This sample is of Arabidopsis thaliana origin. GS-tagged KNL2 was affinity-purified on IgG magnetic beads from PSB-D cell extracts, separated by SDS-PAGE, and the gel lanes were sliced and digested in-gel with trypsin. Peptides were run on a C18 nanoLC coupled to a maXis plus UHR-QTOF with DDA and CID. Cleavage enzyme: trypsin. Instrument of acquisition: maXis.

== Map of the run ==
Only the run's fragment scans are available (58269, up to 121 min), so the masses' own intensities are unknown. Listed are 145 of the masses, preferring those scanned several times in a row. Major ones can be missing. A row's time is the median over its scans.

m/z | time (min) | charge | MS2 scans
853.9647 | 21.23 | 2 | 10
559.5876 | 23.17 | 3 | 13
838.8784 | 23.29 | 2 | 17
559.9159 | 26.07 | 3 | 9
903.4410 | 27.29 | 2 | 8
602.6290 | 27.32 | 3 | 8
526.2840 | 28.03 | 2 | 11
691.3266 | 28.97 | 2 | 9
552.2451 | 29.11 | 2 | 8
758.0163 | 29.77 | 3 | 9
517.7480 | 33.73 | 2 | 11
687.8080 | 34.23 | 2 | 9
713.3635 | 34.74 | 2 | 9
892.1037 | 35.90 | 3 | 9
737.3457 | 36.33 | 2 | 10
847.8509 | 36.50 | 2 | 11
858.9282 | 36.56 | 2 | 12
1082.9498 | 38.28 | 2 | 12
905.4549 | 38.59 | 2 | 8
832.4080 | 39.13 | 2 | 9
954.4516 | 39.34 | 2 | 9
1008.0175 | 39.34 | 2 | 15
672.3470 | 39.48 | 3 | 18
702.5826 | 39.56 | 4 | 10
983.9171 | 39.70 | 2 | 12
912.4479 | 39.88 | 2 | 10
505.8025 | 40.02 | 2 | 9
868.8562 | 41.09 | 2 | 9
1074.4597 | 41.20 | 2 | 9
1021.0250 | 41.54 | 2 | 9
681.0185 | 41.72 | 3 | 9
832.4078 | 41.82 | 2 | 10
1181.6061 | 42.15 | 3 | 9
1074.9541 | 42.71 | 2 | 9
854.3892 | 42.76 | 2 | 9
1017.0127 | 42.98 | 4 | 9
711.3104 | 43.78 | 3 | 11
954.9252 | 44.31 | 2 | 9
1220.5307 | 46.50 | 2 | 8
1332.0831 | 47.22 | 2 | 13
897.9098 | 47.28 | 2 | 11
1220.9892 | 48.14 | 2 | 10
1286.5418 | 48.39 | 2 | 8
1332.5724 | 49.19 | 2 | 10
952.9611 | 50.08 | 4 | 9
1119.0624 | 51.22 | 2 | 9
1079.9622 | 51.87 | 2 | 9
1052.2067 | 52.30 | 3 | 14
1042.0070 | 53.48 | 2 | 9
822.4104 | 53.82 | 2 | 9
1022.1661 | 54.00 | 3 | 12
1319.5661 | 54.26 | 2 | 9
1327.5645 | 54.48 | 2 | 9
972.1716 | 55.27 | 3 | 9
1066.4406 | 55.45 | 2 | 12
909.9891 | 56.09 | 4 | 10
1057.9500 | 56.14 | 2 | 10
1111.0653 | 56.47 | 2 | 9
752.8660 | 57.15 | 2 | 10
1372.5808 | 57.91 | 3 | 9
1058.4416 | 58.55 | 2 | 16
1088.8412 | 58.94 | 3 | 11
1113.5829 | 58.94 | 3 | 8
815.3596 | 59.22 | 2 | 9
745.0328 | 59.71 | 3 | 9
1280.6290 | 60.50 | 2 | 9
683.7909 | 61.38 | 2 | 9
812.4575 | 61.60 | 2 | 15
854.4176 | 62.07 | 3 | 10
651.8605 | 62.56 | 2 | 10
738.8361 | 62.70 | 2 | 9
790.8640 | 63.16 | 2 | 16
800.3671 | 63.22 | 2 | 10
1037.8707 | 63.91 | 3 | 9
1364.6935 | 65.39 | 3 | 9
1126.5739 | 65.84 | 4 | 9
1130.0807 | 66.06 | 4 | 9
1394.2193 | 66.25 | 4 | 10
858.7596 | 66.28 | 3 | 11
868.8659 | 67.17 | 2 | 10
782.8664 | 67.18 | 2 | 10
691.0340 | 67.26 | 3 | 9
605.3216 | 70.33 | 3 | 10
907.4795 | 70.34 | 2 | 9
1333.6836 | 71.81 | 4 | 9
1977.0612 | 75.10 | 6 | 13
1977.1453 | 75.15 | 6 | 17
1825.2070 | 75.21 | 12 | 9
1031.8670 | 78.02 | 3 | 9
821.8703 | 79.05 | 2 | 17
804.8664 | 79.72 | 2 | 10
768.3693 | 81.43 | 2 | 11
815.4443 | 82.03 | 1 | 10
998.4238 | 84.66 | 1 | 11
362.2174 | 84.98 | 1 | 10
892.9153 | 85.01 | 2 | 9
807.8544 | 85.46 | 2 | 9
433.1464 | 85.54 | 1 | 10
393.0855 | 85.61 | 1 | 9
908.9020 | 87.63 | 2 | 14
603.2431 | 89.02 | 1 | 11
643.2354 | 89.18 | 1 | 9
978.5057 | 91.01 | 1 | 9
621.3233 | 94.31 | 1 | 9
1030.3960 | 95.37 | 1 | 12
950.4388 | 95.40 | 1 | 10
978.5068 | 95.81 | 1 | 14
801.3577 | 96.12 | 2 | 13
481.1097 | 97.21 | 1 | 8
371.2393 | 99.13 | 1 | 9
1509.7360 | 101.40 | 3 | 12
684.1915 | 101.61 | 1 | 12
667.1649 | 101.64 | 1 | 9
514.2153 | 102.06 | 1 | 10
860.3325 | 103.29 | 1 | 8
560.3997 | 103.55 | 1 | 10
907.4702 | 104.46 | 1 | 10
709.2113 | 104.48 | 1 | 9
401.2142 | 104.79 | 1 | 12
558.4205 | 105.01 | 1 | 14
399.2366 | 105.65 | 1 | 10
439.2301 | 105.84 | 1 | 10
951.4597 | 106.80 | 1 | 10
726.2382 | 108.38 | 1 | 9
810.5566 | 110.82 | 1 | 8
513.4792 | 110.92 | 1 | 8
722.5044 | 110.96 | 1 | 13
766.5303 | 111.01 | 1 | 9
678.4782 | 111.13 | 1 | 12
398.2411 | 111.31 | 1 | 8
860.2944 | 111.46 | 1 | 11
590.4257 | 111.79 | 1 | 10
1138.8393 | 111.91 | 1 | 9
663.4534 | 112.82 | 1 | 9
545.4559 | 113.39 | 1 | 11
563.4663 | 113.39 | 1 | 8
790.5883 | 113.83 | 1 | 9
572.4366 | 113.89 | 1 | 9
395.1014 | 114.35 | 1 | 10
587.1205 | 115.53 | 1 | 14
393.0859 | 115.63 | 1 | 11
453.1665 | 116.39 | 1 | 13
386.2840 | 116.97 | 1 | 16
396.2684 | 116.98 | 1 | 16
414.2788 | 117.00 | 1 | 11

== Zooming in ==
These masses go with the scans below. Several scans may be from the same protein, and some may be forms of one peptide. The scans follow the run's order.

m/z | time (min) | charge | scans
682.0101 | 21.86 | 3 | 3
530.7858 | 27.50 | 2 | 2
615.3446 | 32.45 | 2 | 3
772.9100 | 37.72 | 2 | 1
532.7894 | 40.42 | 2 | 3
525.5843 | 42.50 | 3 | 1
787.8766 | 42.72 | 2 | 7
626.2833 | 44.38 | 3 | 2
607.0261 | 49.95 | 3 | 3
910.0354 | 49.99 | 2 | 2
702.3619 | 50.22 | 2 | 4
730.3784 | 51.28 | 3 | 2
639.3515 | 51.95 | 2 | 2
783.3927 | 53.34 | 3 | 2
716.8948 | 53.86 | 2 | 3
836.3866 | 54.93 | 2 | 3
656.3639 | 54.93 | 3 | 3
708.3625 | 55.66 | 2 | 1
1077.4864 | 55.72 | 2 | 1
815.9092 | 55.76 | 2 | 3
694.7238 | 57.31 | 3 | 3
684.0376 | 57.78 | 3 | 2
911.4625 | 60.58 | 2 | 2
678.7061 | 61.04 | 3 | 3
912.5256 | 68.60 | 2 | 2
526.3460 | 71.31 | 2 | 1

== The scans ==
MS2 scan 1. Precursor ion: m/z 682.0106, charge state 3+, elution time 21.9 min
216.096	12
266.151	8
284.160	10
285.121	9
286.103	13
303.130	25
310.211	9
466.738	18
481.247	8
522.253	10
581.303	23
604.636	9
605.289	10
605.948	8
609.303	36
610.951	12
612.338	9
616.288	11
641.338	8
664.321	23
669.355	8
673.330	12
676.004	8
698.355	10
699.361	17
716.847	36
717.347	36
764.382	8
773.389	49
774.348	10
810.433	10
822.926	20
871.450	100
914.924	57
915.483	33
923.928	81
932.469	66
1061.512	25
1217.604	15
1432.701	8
Ranking:
- TNSPVISQGVEPHGTHVER (confidence 99%)
From: Eukaryotic translation initiation factor-like protein (At1g11480, A0A178WA04)
Assigned peaks: 216.096 is b2+, 266.151 is internal SPV-H2O, 284.160 is internal SPV, 285.121 is b3-H2O+, 286.103 is b3-NH3+, 303.130 is b3+, 310.211 is internal PVI, 466.738 is y8++, 481.247 is b5-H2O+, 522.253 is y9-H2O++, 581.303 is y16+++, 609.303 is y11++, 612.338 is b6+, 641.338 is y5+, 664.321 is y12-H2O++, 673.330 is y12++, 676.004 is prec-H2O+++, 698.355 is y6+, 699.361 is b7+, 716.847 is y13++, 717.347 is y13++ iso1, 764.382 is y14-H2O++, 773.389 is y14++, 822.926 is y15++, 871.450 is y16++, 932.469 is y8+, 1061.512 is y9+, 1217.604 is y11+, 1432.701 is y13+

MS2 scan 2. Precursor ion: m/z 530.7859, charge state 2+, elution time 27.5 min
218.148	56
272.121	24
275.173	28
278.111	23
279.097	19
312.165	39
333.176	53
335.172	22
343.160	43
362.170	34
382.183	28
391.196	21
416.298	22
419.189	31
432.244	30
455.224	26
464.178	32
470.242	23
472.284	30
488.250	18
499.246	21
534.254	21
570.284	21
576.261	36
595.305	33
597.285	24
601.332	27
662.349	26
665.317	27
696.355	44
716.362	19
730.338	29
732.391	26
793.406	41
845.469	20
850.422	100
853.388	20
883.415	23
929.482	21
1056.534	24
Ranking:
- IPGPTYVDAK (confidence 99%)
From: Eukaryotic translation initiation factor-like protein (At1g11480, A0A178WA04)
Assigned peaks: 218.148 is y2+, 333.176 is y3+, 362.170 is internal PTY, 419.189 is internal GPTY, 432.244 is y4+, 576.261 is internal PTYVD, 595.305 is y5+, 696.355 is y6+, 793.406 is y7+, 850.422 is y8+, 929.482 is y9-H2O+

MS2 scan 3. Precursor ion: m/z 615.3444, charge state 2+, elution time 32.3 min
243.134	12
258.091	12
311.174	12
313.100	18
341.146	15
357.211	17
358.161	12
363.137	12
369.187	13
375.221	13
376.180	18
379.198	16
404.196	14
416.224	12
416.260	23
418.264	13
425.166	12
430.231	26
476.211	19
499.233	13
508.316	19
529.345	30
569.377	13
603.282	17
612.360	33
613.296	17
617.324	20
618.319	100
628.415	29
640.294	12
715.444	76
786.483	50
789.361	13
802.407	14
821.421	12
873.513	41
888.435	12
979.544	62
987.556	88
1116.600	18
Ranking:
- LENSASVLIQR (confidence 99%)
From: Eukaryotic translation initiation factor-like protein (At1g11480, A0A178WA04)
Assigned peaks: 243.134 is b2+, 416.260 is y3+, 529.345 is y4+, 628.415 is y5+, 715.444 is y6+, 786.483 is y7+, 873.513 is y8+, 987.556 is y9+, 1116.600 is y10+

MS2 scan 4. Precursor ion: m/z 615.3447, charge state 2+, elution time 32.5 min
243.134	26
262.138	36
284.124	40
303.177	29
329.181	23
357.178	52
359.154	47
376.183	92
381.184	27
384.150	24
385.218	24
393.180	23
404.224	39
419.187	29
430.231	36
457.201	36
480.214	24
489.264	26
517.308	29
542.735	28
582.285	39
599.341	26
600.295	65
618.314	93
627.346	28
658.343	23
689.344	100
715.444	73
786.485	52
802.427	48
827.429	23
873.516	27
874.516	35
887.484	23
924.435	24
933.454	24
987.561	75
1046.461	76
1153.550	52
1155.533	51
The same precursor as scan 3 and at about the same time. The peaks in common include that scan's b2+, y6+, y7+, y8+ and y9+.
Ranking:
- LENSASVLIQR (confidence 99%)
From: Eukaryotic translation initiation factor-like protein (At1g11480, A0A178WA04)
Assigned peaks: 243.134 is b2+, 303.177 is y2+, 329.181 is a3+, 357.178 is b3+, 715.444 is y6+, 786.485 is y7+, 873.516 is y8+, 987.561 is y9+

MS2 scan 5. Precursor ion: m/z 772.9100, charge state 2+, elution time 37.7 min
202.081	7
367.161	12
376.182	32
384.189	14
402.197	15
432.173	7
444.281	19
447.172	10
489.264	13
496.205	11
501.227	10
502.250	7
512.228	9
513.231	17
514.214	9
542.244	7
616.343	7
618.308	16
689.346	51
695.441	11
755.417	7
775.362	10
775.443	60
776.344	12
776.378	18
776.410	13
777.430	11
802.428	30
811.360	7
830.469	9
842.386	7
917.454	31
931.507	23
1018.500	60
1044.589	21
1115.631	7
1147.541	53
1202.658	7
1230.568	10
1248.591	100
Ranking:
- VDQSALTGESLPVTK (confidence 90%)
From: ATPase 2, plasma membrane-type (AHA2, P19456) (or a close relative)
Assigned peaks: 444.281 is y4+, 501.227 is b5+, 830.469 is y8+, 931.507 is y9+, 1044.589 is y10+, 1115.631 is y11+, 1202.658 is y12+

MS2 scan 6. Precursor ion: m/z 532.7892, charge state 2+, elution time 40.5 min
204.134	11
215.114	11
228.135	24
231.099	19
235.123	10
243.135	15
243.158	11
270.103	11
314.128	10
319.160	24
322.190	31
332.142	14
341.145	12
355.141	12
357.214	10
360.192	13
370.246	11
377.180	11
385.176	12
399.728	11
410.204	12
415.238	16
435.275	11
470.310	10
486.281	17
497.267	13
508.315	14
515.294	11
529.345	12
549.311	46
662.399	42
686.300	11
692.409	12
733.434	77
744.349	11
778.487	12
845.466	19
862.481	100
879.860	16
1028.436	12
Ranking:
- TTEAINLFR (confidence 99%)
From: Pentatricopeptide repeat-containing protein At3g53700, chloroplastic (MEE40, Q9LFF1)
Assigned peaks: 228.135 is internal IN, 231.099 is internal TE, 322.190 is y2+, 332.142 is b3+, 385.176 is b4-H2O+, 435.275 is y3+, 549.311 is y4+, 662.399 is y5+, 733.434 is y6+, 845.466 is y7-NH3+, 862.481 is y7+

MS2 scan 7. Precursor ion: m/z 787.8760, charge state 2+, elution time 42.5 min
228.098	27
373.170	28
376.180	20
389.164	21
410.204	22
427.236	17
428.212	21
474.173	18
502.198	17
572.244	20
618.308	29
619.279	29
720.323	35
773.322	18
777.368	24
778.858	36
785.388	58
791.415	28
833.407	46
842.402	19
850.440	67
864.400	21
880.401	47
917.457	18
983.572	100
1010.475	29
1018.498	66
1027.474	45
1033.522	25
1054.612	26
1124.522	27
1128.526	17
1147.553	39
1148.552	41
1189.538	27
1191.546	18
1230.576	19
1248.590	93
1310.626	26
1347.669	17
Ranking:
- YTYNSLLTHFC[Carbamidomethyl]R (confidence 99%)
From: Pentatricopeptide repeat-containing protein At3g53700, chloroplastic (MEE40, Q9LFF1)
Assigned peaks: 619.279 is y4+, 720.323 is y5+, 833.407 is y6+, 1033.522 is y8+, 1310.626 is y10+

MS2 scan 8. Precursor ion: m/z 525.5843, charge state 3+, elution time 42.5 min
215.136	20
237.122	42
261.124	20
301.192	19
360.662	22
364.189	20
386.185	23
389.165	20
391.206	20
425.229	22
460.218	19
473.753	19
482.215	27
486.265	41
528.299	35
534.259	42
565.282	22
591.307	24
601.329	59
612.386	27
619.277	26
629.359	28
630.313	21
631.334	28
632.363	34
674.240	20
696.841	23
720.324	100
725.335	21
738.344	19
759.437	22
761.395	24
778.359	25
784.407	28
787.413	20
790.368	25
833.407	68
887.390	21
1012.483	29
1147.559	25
Same neutral mass as scan 7, in a different charge state and at about the same time. Recurring here: that scan's y4+, y5+ and y6+.
Ranking:
- YTYNSLLTHFC[Carbamidomethyl]R (confidence 99%)
From: Pentatricopeptide repeat-containing protein At3g53700, chloroplastic (MEE40, Q9LFF1)
Assigned peaks: 237.122 is a2+, 360.662 is y5++, 386.185 is internal THF, 473.753 is y7++, 482.215 is y3+, 565.282 is y9-H2O++, 619.277 is y4+, 720.324 is y5+, 833.407 is y6+, 1147.559 is y9+

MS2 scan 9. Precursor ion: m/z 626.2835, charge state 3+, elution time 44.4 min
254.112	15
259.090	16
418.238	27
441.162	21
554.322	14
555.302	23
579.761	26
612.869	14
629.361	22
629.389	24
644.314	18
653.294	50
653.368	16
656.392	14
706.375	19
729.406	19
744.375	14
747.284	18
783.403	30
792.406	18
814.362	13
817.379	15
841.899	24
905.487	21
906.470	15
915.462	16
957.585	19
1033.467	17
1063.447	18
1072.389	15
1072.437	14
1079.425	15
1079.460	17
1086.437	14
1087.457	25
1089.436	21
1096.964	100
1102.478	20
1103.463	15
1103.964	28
Ranking:
- EAEEIFDEMEVHGVSR (confidence 90%)
From: Pentatricopeptide repeat-containing protein At3g53700, chloroplastic (MEE40, Q9LFF1)
Assigned peaks: 418.238 is y4+, 441.162 is b4-H2O+, 555.302 is y5+, 579.761 is y10++, 653.294 is y11++, 783.403 is y7+

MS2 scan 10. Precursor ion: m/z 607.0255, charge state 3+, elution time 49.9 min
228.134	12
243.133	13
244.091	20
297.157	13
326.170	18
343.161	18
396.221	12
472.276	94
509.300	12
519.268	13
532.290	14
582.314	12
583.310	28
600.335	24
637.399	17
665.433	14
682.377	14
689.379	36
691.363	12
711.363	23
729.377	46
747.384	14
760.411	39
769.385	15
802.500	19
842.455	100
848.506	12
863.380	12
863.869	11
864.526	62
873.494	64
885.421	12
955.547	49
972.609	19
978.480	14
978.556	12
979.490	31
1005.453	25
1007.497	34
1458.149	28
Ranking:
- LNLKPVAQLLEQPEVK (confidence 90%)
From: Eukaryotic translation initiation factor-like protein (At1g11480, A0A178WA04)
Assigned peaks: 228.134 is b2+, 243.133 is internal LE, 326.170 is internal PEV, 396.221 is internal PVAQ, 472.276 is y4+, 583.310 is y5-NH3+, 600.335 is y5+, 665.433 is b6+, 711.363 is y6-H2O+, 729.377 is y6+, 842.455 is y7+, 864.526 is b8+, 955.547 is y8+

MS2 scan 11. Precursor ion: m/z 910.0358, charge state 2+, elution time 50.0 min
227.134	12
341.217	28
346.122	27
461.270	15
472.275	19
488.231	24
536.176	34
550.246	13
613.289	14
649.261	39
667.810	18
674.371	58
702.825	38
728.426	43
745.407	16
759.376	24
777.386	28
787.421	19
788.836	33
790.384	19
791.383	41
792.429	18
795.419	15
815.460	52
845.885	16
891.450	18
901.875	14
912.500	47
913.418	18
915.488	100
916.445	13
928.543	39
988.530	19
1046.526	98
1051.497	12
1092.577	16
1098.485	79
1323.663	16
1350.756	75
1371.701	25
Ranking:
- LNLKPVAQLLEQPEVK (confidence 60%)
From: Eukaryotic translation initiation factor-like protein (At1g11480, A0A178WA04), if the peptide is right
Assigned peaks: 341.217 is b3+, 472.275 is y4+, 1350.756 is y12+

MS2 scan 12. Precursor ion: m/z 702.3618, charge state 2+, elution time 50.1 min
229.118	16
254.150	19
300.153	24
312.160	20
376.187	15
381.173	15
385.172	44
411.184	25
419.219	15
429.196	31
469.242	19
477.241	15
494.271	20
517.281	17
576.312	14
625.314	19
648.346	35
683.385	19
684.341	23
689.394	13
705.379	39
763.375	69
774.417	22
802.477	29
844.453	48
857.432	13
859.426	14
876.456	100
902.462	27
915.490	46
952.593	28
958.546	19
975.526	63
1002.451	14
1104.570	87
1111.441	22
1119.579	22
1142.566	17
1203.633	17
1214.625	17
Ranking:
- EAVEVLDQMITR (confidence 99%)
From: Pentatricopeptide repeat-containing protein At3g53700, chloroplastic (MEE40, Q9LFF1)
Assigned peaks: 229.118 is internal VE, 300.153 is b3+, 411.184 is b4-H2O+, 429.196 is b4+, 648.346 is y5+, 763.375 is y6+, 859.426 is y7-NH3+, 876.456 is y7+, 975.526 is y8+, 1104.570 is y9+, 1203.633 is y10+

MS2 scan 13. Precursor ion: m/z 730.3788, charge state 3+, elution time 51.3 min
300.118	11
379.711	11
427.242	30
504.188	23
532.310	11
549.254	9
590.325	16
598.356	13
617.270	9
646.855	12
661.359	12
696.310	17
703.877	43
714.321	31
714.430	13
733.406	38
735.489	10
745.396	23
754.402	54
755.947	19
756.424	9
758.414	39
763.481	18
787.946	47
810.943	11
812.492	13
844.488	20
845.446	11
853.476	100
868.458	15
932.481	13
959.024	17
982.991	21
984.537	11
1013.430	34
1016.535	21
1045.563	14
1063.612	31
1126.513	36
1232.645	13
Ranking:
- DFHGGSIPSDLPLPSAPGVTPK (confidence 90%)
From: Eukaryotic translation initiation factor-like protein (At1g11480, A0A178WA04)
Assigned peaks: 300.118 is internal PSD, 427.242 is y9++, 532.310 is y11++, 598.356 is y6+, 696.310 is b7-H2O+, 714.321 is b7+, 756.424 is y8+, 853.476 is y9+, 1013.430 is b10+, 1063.612 is y11+, 1126.513 is b11+

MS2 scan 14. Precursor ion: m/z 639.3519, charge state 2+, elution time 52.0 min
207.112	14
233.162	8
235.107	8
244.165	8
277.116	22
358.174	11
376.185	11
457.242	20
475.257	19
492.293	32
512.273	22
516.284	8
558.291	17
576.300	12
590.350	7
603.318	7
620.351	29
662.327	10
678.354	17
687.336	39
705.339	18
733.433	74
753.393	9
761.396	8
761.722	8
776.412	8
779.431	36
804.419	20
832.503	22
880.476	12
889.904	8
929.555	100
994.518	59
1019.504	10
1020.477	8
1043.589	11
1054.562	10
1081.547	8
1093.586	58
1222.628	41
Ranking:
- AYNPVIQGLFR (confidence 99%)
From: Pentatricopeptide repeat-containing protein At3g53700, chloroplastic (MEE40, Q9LFF1)
Assigned peaks: 207.112 is a2+, 235.107 is b2+, 492.293 is y4+, 603.318 is y5-NH3+, 620.351 is y5+, 733.433 is y6+, 832.503 is y7+, 929.555 is y8+, 1043.589 is y9+

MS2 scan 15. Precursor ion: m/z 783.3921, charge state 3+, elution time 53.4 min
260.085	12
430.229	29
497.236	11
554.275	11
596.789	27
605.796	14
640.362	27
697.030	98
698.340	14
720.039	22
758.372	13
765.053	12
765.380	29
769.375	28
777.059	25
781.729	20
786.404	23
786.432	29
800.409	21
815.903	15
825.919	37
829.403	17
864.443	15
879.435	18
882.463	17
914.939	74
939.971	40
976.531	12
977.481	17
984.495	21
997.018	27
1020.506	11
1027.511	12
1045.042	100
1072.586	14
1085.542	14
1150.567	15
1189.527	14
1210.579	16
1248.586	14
Ranking:
- DGSPLDLLSVHETSQEPLPEGK (confidence 90%)
From: Eukaryotic translation initiation factor 3 subunit D (At5g44320, Q9FKV6)
Assigned peaks: 260.085 is b3+, 430.229 is y4+, 640.362 is y6+, 697.030 is y19+++, 698.340 is b7+, 769.375 is y14++, 825.919 is y15++, 882.463 is y16++, 939.971 is y17++, 984.495 is y9+, 1045.042 is y19++, 1085.542 is y10+

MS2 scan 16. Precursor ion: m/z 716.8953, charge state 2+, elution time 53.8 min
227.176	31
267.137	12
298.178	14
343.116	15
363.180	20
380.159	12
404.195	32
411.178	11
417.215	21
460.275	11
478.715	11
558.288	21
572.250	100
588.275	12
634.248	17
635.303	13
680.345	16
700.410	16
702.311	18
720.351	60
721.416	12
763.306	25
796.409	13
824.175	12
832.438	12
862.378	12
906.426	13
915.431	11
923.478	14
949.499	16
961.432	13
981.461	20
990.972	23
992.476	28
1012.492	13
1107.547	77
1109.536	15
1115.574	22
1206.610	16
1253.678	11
Ranking:
- LLVPSQMGFDVVK (confidence 90%)
From: Eukaryotic translation initiation factor-like protein (At1g11480, A0A178WA04)
Assigned peaks: 227.176 is b2+, 460.275 is y4+, 906.426 is y8-NH3+, 923.478 is y8+, 992.476 is y9-H2O+, 1107.547 is y10+, 1206.610 is y11+

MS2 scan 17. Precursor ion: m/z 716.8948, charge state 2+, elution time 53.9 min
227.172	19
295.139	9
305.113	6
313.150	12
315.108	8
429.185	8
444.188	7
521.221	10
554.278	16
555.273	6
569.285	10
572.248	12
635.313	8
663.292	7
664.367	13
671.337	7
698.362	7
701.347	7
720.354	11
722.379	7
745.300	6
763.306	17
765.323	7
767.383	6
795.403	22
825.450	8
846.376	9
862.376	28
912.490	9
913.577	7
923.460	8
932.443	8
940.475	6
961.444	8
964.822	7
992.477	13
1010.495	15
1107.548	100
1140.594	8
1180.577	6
The same precursor as scan 16 and at about the same time. Shared peaks include scan 16's b2+, y8+ and y10+.
Ranking:
- LLVPSQMGFDVVK (confidence 99%)
From: Eukaryotic translation initiation factor-like protein (At1g11480, A0A178WA04)
Assigned peaks: 227.172 is b2+, 295.139 is internal PSQ-H2O, 313.150 is internal PSQ, 444.188 is internal PSQM, 554.278 is y10++, 664.367 is y6+, 795.403 is y7+, 923.460 is y8+, 992.477 is y9-H2O+, 1010.495 is y9+, 1107.548 is y10+

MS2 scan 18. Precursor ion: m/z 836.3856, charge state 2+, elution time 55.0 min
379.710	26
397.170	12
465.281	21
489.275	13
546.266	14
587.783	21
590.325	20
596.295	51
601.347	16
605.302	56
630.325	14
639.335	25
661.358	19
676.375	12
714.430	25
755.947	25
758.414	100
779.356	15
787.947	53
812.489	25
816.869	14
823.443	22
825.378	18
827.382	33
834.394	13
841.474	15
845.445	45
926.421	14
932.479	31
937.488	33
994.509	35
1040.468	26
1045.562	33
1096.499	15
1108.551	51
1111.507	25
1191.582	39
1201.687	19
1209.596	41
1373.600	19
Ranking:
- QGIDFANFEELC[Carbamidomethyl]TK (confidence 90%)
From: Long chain acyl-CoA synthetase 9, chloroplastic (LACS9, Q9CAP8)
Assigned peaks: 397.170 is b4-NH3+, 779.356 is y6+, 827.382 is prec-H2O++, 926.421 is y7+, 1040.468 is y8+, 1111.507 is y9+, 1373.600 is y11+

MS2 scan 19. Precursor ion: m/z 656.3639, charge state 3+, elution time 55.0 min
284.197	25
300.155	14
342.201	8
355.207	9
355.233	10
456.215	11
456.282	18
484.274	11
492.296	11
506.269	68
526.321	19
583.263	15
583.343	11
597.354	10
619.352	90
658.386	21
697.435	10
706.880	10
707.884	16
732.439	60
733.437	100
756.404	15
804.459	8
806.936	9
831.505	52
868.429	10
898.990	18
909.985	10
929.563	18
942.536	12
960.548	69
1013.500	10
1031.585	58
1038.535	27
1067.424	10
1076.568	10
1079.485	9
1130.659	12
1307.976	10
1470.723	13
Relative to scan 14, this peptide measures about 689.38 Da heavier. Recurring here: scan 14's y4+, y6+ and y8+.
Ranking:
- GIALTPHAYNPVIQGLFR (confidence 90%)
From: a variant or close relative of Pentatricopeptide repeat-containing protein At3g53700, chloroplastic (MEE40, Q9LFF1)
Assigned peaks: 355.233 is b4+, 456.282 is b5+, 492.296 is y4+, 583.263 is internal PHAYN, 707.884 is y12++, 733.437 is y6+, 756.404 is y13++, 806.936 is y14++, 898.990 is y16++, 929.563 is y8+, 1038.535 is b10+

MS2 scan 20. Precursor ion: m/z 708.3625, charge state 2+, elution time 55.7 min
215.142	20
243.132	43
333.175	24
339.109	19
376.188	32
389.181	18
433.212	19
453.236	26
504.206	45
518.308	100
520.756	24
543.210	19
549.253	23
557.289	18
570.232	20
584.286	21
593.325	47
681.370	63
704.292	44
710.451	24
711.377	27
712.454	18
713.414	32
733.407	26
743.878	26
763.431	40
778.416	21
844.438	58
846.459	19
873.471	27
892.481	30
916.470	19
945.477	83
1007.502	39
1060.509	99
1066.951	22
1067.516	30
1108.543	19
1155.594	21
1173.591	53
Ranking:
- LEIDTYYPVFR (confidence 99%)
From: Transmembrane/coiled-coil protein (DUF726) (At4g36210, B3H797)
Assigned peaks: 243.132 is b2+, 453.236 is b4-H2O+, 518.308 is y4+, 543.210 is internal DTYY, 681.370 is y5+, 844.438 is y6+, 945.477 is y7+, 1060.509 is y8+, 1173.591 is y9+

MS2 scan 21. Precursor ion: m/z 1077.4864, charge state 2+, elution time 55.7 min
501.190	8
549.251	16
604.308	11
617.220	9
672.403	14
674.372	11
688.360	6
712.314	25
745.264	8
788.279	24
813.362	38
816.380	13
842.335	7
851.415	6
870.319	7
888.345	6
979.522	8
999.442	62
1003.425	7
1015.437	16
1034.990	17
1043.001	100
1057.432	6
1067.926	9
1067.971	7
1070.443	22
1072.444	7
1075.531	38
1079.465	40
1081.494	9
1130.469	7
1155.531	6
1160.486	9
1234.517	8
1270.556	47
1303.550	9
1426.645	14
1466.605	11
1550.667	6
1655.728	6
Ranking:
- NLVDFVTMESSDPDPSTGSR (confidence 60%)
From: U-box domain-containing protein 14 (PUB14, Q8VZ40), if the peptide is right
Assigned peaks: 604.308 is y6+, 688.360 is b6+, 816.380 is y8+, 1234.517 is y12+, 1466.605 is y14+, 1550.667 is b14+

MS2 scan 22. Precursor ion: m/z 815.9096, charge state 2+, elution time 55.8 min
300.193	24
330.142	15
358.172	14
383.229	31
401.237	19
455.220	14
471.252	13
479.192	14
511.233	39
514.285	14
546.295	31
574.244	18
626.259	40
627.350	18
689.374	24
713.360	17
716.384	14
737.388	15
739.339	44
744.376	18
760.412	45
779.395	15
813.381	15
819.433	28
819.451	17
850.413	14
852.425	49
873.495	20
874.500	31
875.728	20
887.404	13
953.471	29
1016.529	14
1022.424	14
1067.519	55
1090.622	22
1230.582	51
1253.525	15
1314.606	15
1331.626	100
Ranking:
- SVITYNTLIDGFC[Carbamidomethyl]K (confidence 99%)
From: Pentatricopeptide repeat-containing protein At3g53700, chloroplastic (MEE40, Q9LFF1)
Assigned peaks: 300.193 is b3+, 383.229 is b4-H2O+, 401.237 is b4+, 511.233 is y4+, 546.295 is b5-H2O+, 626.259 is y5+, 739.339 is y6+, 779.395 is b7+, 852.425 is y7+, 953.471 is y8+, 1067.519 is y9+, 1230.582 is y10+, 1314.606 is y11-NH3+, 1331.626 is y11+

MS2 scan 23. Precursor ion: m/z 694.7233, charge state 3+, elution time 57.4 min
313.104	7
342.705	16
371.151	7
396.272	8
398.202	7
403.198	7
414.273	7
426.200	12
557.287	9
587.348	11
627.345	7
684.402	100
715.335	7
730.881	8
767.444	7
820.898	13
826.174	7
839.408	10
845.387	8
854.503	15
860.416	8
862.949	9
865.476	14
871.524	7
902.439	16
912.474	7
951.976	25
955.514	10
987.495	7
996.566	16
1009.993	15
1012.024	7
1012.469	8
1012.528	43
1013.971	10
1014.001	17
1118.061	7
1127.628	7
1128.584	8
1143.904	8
Ranking:
- GDVTALKPTIMTAVPAILDR (confidence 90%)
From: Long chain acyl-CoA synthetase 9, chloroplastic (LACS9, Q9CAP8)
Assigned peaks: 342.705 is y6++, 403.198 is internal MTAV, 426.200 is b5-H2O+, 557.287 is b6+, 587.348 is y5+, 684.402 is y6+, 854.503 is y8+, 865.476 is b9-H2O+, 996.566 is b10+, 1127.628 is b11+

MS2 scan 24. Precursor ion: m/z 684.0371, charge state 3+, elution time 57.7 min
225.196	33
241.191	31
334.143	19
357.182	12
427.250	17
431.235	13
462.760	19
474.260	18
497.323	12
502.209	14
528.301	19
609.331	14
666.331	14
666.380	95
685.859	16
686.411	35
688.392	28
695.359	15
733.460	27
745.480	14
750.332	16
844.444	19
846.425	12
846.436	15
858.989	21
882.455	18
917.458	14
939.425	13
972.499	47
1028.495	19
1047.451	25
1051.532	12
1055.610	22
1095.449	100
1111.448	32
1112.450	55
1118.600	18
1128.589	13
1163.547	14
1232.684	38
Ranking:
- M[Oxidation]SVWGIKPDVSTFNVLIK (confidence 60%)
From: Pentatricopeptide repeat-containing protein At3g53700, chloroplastic (MEE40, Q9LFF1), if the peptide is right
Assigned peaks: 334.143 is b3+, 502.209 is b4-H2O+, 733.460 is y6+, 858.989 is y15++, 1118.600 is y10-NH3+, 1232.684 is y11+

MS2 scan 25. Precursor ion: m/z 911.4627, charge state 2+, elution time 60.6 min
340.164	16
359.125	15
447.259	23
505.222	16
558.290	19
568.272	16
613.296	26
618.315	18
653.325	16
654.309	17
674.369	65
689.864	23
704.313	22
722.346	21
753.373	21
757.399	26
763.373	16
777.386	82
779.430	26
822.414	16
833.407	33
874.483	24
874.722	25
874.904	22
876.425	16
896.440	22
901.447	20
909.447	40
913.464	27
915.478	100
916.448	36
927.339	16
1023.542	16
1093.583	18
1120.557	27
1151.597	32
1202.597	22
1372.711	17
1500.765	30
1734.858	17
Ranking:
- ENAAATLFSLSVIDENK (confidence 60%)
From: U-box domain-containing protein 14 (PUB14, Q8VZ40) (or a close relative), if the peptide is right
Assigned peaks: 505.222 is y4+, 618.315 is y5+, 653.325 is b7-H2O+, 654.309 is b7-NH3+, 674.369 is y12-H2O++, 1151.597 is y10+

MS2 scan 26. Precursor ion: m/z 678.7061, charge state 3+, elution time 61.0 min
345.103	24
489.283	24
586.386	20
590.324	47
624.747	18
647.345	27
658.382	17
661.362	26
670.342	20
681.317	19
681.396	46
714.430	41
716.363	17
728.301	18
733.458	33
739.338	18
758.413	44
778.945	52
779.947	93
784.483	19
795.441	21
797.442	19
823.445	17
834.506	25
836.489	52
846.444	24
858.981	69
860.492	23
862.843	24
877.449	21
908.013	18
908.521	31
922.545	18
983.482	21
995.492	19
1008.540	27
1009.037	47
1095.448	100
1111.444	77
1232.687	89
Ranking:
- MSVWGIKPDVSTFNVLIK (confidence 90%)
From: Pentatricopeptide repeat-containing protein At3g53700, chloroplastic (MEE40, Q9LFF1)
Assigned peaks: 586.386 is y5+, 733.458 is y6+, 834.506 is y7+, 858.981 is y15++, 908.521 is y16++, 1232.687 is y11+

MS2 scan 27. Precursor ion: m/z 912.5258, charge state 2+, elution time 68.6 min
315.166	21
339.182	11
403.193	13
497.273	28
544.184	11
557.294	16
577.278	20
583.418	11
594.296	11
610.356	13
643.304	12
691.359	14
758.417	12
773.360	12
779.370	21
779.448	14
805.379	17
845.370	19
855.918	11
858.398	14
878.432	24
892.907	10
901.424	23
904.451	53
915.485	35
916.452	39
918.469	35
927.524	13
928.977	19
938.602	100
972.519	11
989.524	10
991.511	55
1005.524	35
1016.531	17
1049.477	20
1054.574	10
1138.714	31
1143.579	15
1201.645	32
Ranking:
- TAIAEAESIPVLVEIIR (confidence 90%)
From: U-box domain-containing protein 14 (PUB14, Q8VZ40)
Assigned peaks: 557.294 is b6+, 773.360 is b8+, 938.602 is y8+, 1138.714 is y10+

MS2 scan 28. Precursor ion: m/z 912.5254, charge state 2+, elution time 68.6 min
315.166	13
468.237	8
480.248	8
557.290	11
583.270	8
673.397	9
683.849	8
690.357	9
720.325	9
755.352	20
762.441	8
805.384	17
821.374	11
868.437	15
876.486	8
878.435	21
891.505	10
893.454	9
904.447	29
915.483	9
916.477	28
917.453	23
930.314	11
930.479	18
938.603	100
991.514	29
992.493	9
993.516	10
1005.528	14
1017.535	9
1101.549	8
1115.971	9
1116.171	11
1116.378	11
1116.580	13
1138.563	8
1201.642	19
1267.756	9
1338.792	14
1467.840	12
Ranking:
- TAIAEAESIPVLVEIIR (confidence 90%)
From: U-box domain-containing protein 14 (PUB14, Q8VZ40)
Assigned peaks: 468.237 is b5-H2O+, 557.290 is b6+, 755.352 is b8-H2O+, 868.437 is b9-H2O+, 938.603 is y8+, 1267.756 is y11+, 1338.792 is y12+, 1467.840 is y13+

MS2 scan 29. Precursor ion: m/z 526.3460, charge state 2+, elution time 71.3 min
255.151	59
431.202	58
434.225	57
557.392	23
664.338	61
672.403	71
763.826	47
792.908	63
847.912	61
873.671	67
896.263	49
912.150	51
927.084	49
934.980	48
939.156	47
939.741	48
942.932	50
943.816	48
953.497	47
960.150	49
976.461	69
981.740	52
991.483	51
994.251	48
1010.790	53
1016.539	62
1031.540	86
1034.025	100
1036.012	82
Ranking: not identified

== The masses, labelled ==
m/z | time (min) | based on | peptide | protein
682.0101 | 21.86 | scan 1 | TNSPVISQGVEPHGTHVER | Eukaryotic translation initiation factor-like protein (A0A178WA04)
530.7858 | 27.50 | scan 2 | IPGPTYVDAK | Eukaryotic translation initiation factor-like protein (A0A178WA04)
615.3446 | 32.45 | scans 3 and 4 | LENSASVLIQR | Eukaryotic translation initiation factor-like protein (A0A178WA04)
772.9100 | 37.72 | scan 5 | VDQSALTGESLPVTK | AHA2 (or a close relative)
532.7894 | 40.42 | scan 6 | TTEAINLFR | MEE40
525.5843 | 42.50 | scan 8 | YTYNSLLTHFC[Carbamidomethyl]R | MEE40
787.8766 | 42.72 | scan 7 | YTYNSLLTHFC[Carbamidomethyl]R | MEE40
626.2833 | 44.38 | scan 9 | EAEEIFDEMEVHGVSR | MEE40
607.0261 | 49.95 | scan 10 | LNLKPVAQLLEQPEVK | Eukaryotic translation initiation factor-like protein (A0A178WA04)
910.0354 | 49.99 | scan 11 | LNLKPVAQLLEQPEVK (uncertain) | Eukaryotic translation initiation factor-like protein (A0A178WA04), if the peptide is right
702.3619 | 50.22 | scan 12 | EAVEVLDQMITR | MEE40
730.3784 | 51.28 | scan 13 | DFHGGSIPSDLPLPSAPGVTPK | Eukaryotic translation initiation factor-like protein (A0A178WA04)
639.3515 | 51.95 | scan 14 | AYNPVIQGLFR | MEE40
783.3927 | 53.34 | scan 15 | DGSPLDLLSVHETSQEPLPEGK | Eukaryotic translation initiation factor 3 subunit D (Q9FKV6)
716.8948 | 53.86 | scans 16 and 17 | LLVPSQMGFDVVK | Eukaryotic translation initiation factor-like protein (A0A178WA04)
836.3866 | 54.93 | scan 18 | QGIDFANFEELC[Carbamidomethyl]TK | LACS9
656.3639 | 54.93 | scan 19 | GIALTPHAYNPVIQGLFR | a variant or close relative of MEE40
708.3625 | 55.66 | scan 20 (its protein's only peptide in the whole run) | LEIDTYYPVFR | Transmembrane/coiled-coil protein (DUF726) (B3H797) (rests on one peptide)
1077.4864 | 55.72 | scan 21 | NLVDFVTMESSDPDPSTGSR (uncertain) | PUB14, if the peptide is right
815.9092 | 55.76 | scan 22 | SVITYNTLIDGFC[Carbamidomethyl]K | MEE40
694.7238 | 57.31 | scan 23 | GDVTALKPTIMTAVPAILDR | LACS9
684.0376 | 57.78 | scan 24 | M[Oxidation]SVWGIKPDVSTFNVLIK (uncertain) | MEE40, if the peptide is right
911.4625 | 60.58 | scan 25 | ENAAATLFSLSVIDENK (uncertain) | PUB14 (or a close relative), if the peptide is right
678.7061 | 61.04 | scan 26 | MSVWGIKPDVSTFNVLIK | MEE40
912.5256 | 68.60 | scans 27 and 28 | TAIAEAESIPVLVEIIR | PUB14
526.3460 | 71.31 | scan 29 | unknown | -

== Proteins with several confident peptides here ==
- Scans 1, 2, 3, 4, 10, 13, 16 and 17: 6 peptides of Eukaryotic translation initiation factor-like protein (At1g11480, A0A178WA04). These scans cover residues 13-34, 201-213, 224-242, 263-272, 333-343 and 373-388 of its 578 residues. Scan 11 may belong here too.
- Scans 6, 7, 8, 9, 12, 14, 19, 22 and 26: 8 peptides of Pentatricopeptide repeat-containing protein At3g53700, chloroplastic (MEE40, Q9LFF1) or of its close relatives. Scan 24 may belong here too.
- Scans 18 and 23: 2 peptides of Long chain acyl-CoA synthetase 9, chloroplastic (LACS9, Q9CAP8). These scans cover residues 336-355 and 611-624 of its 691 residues.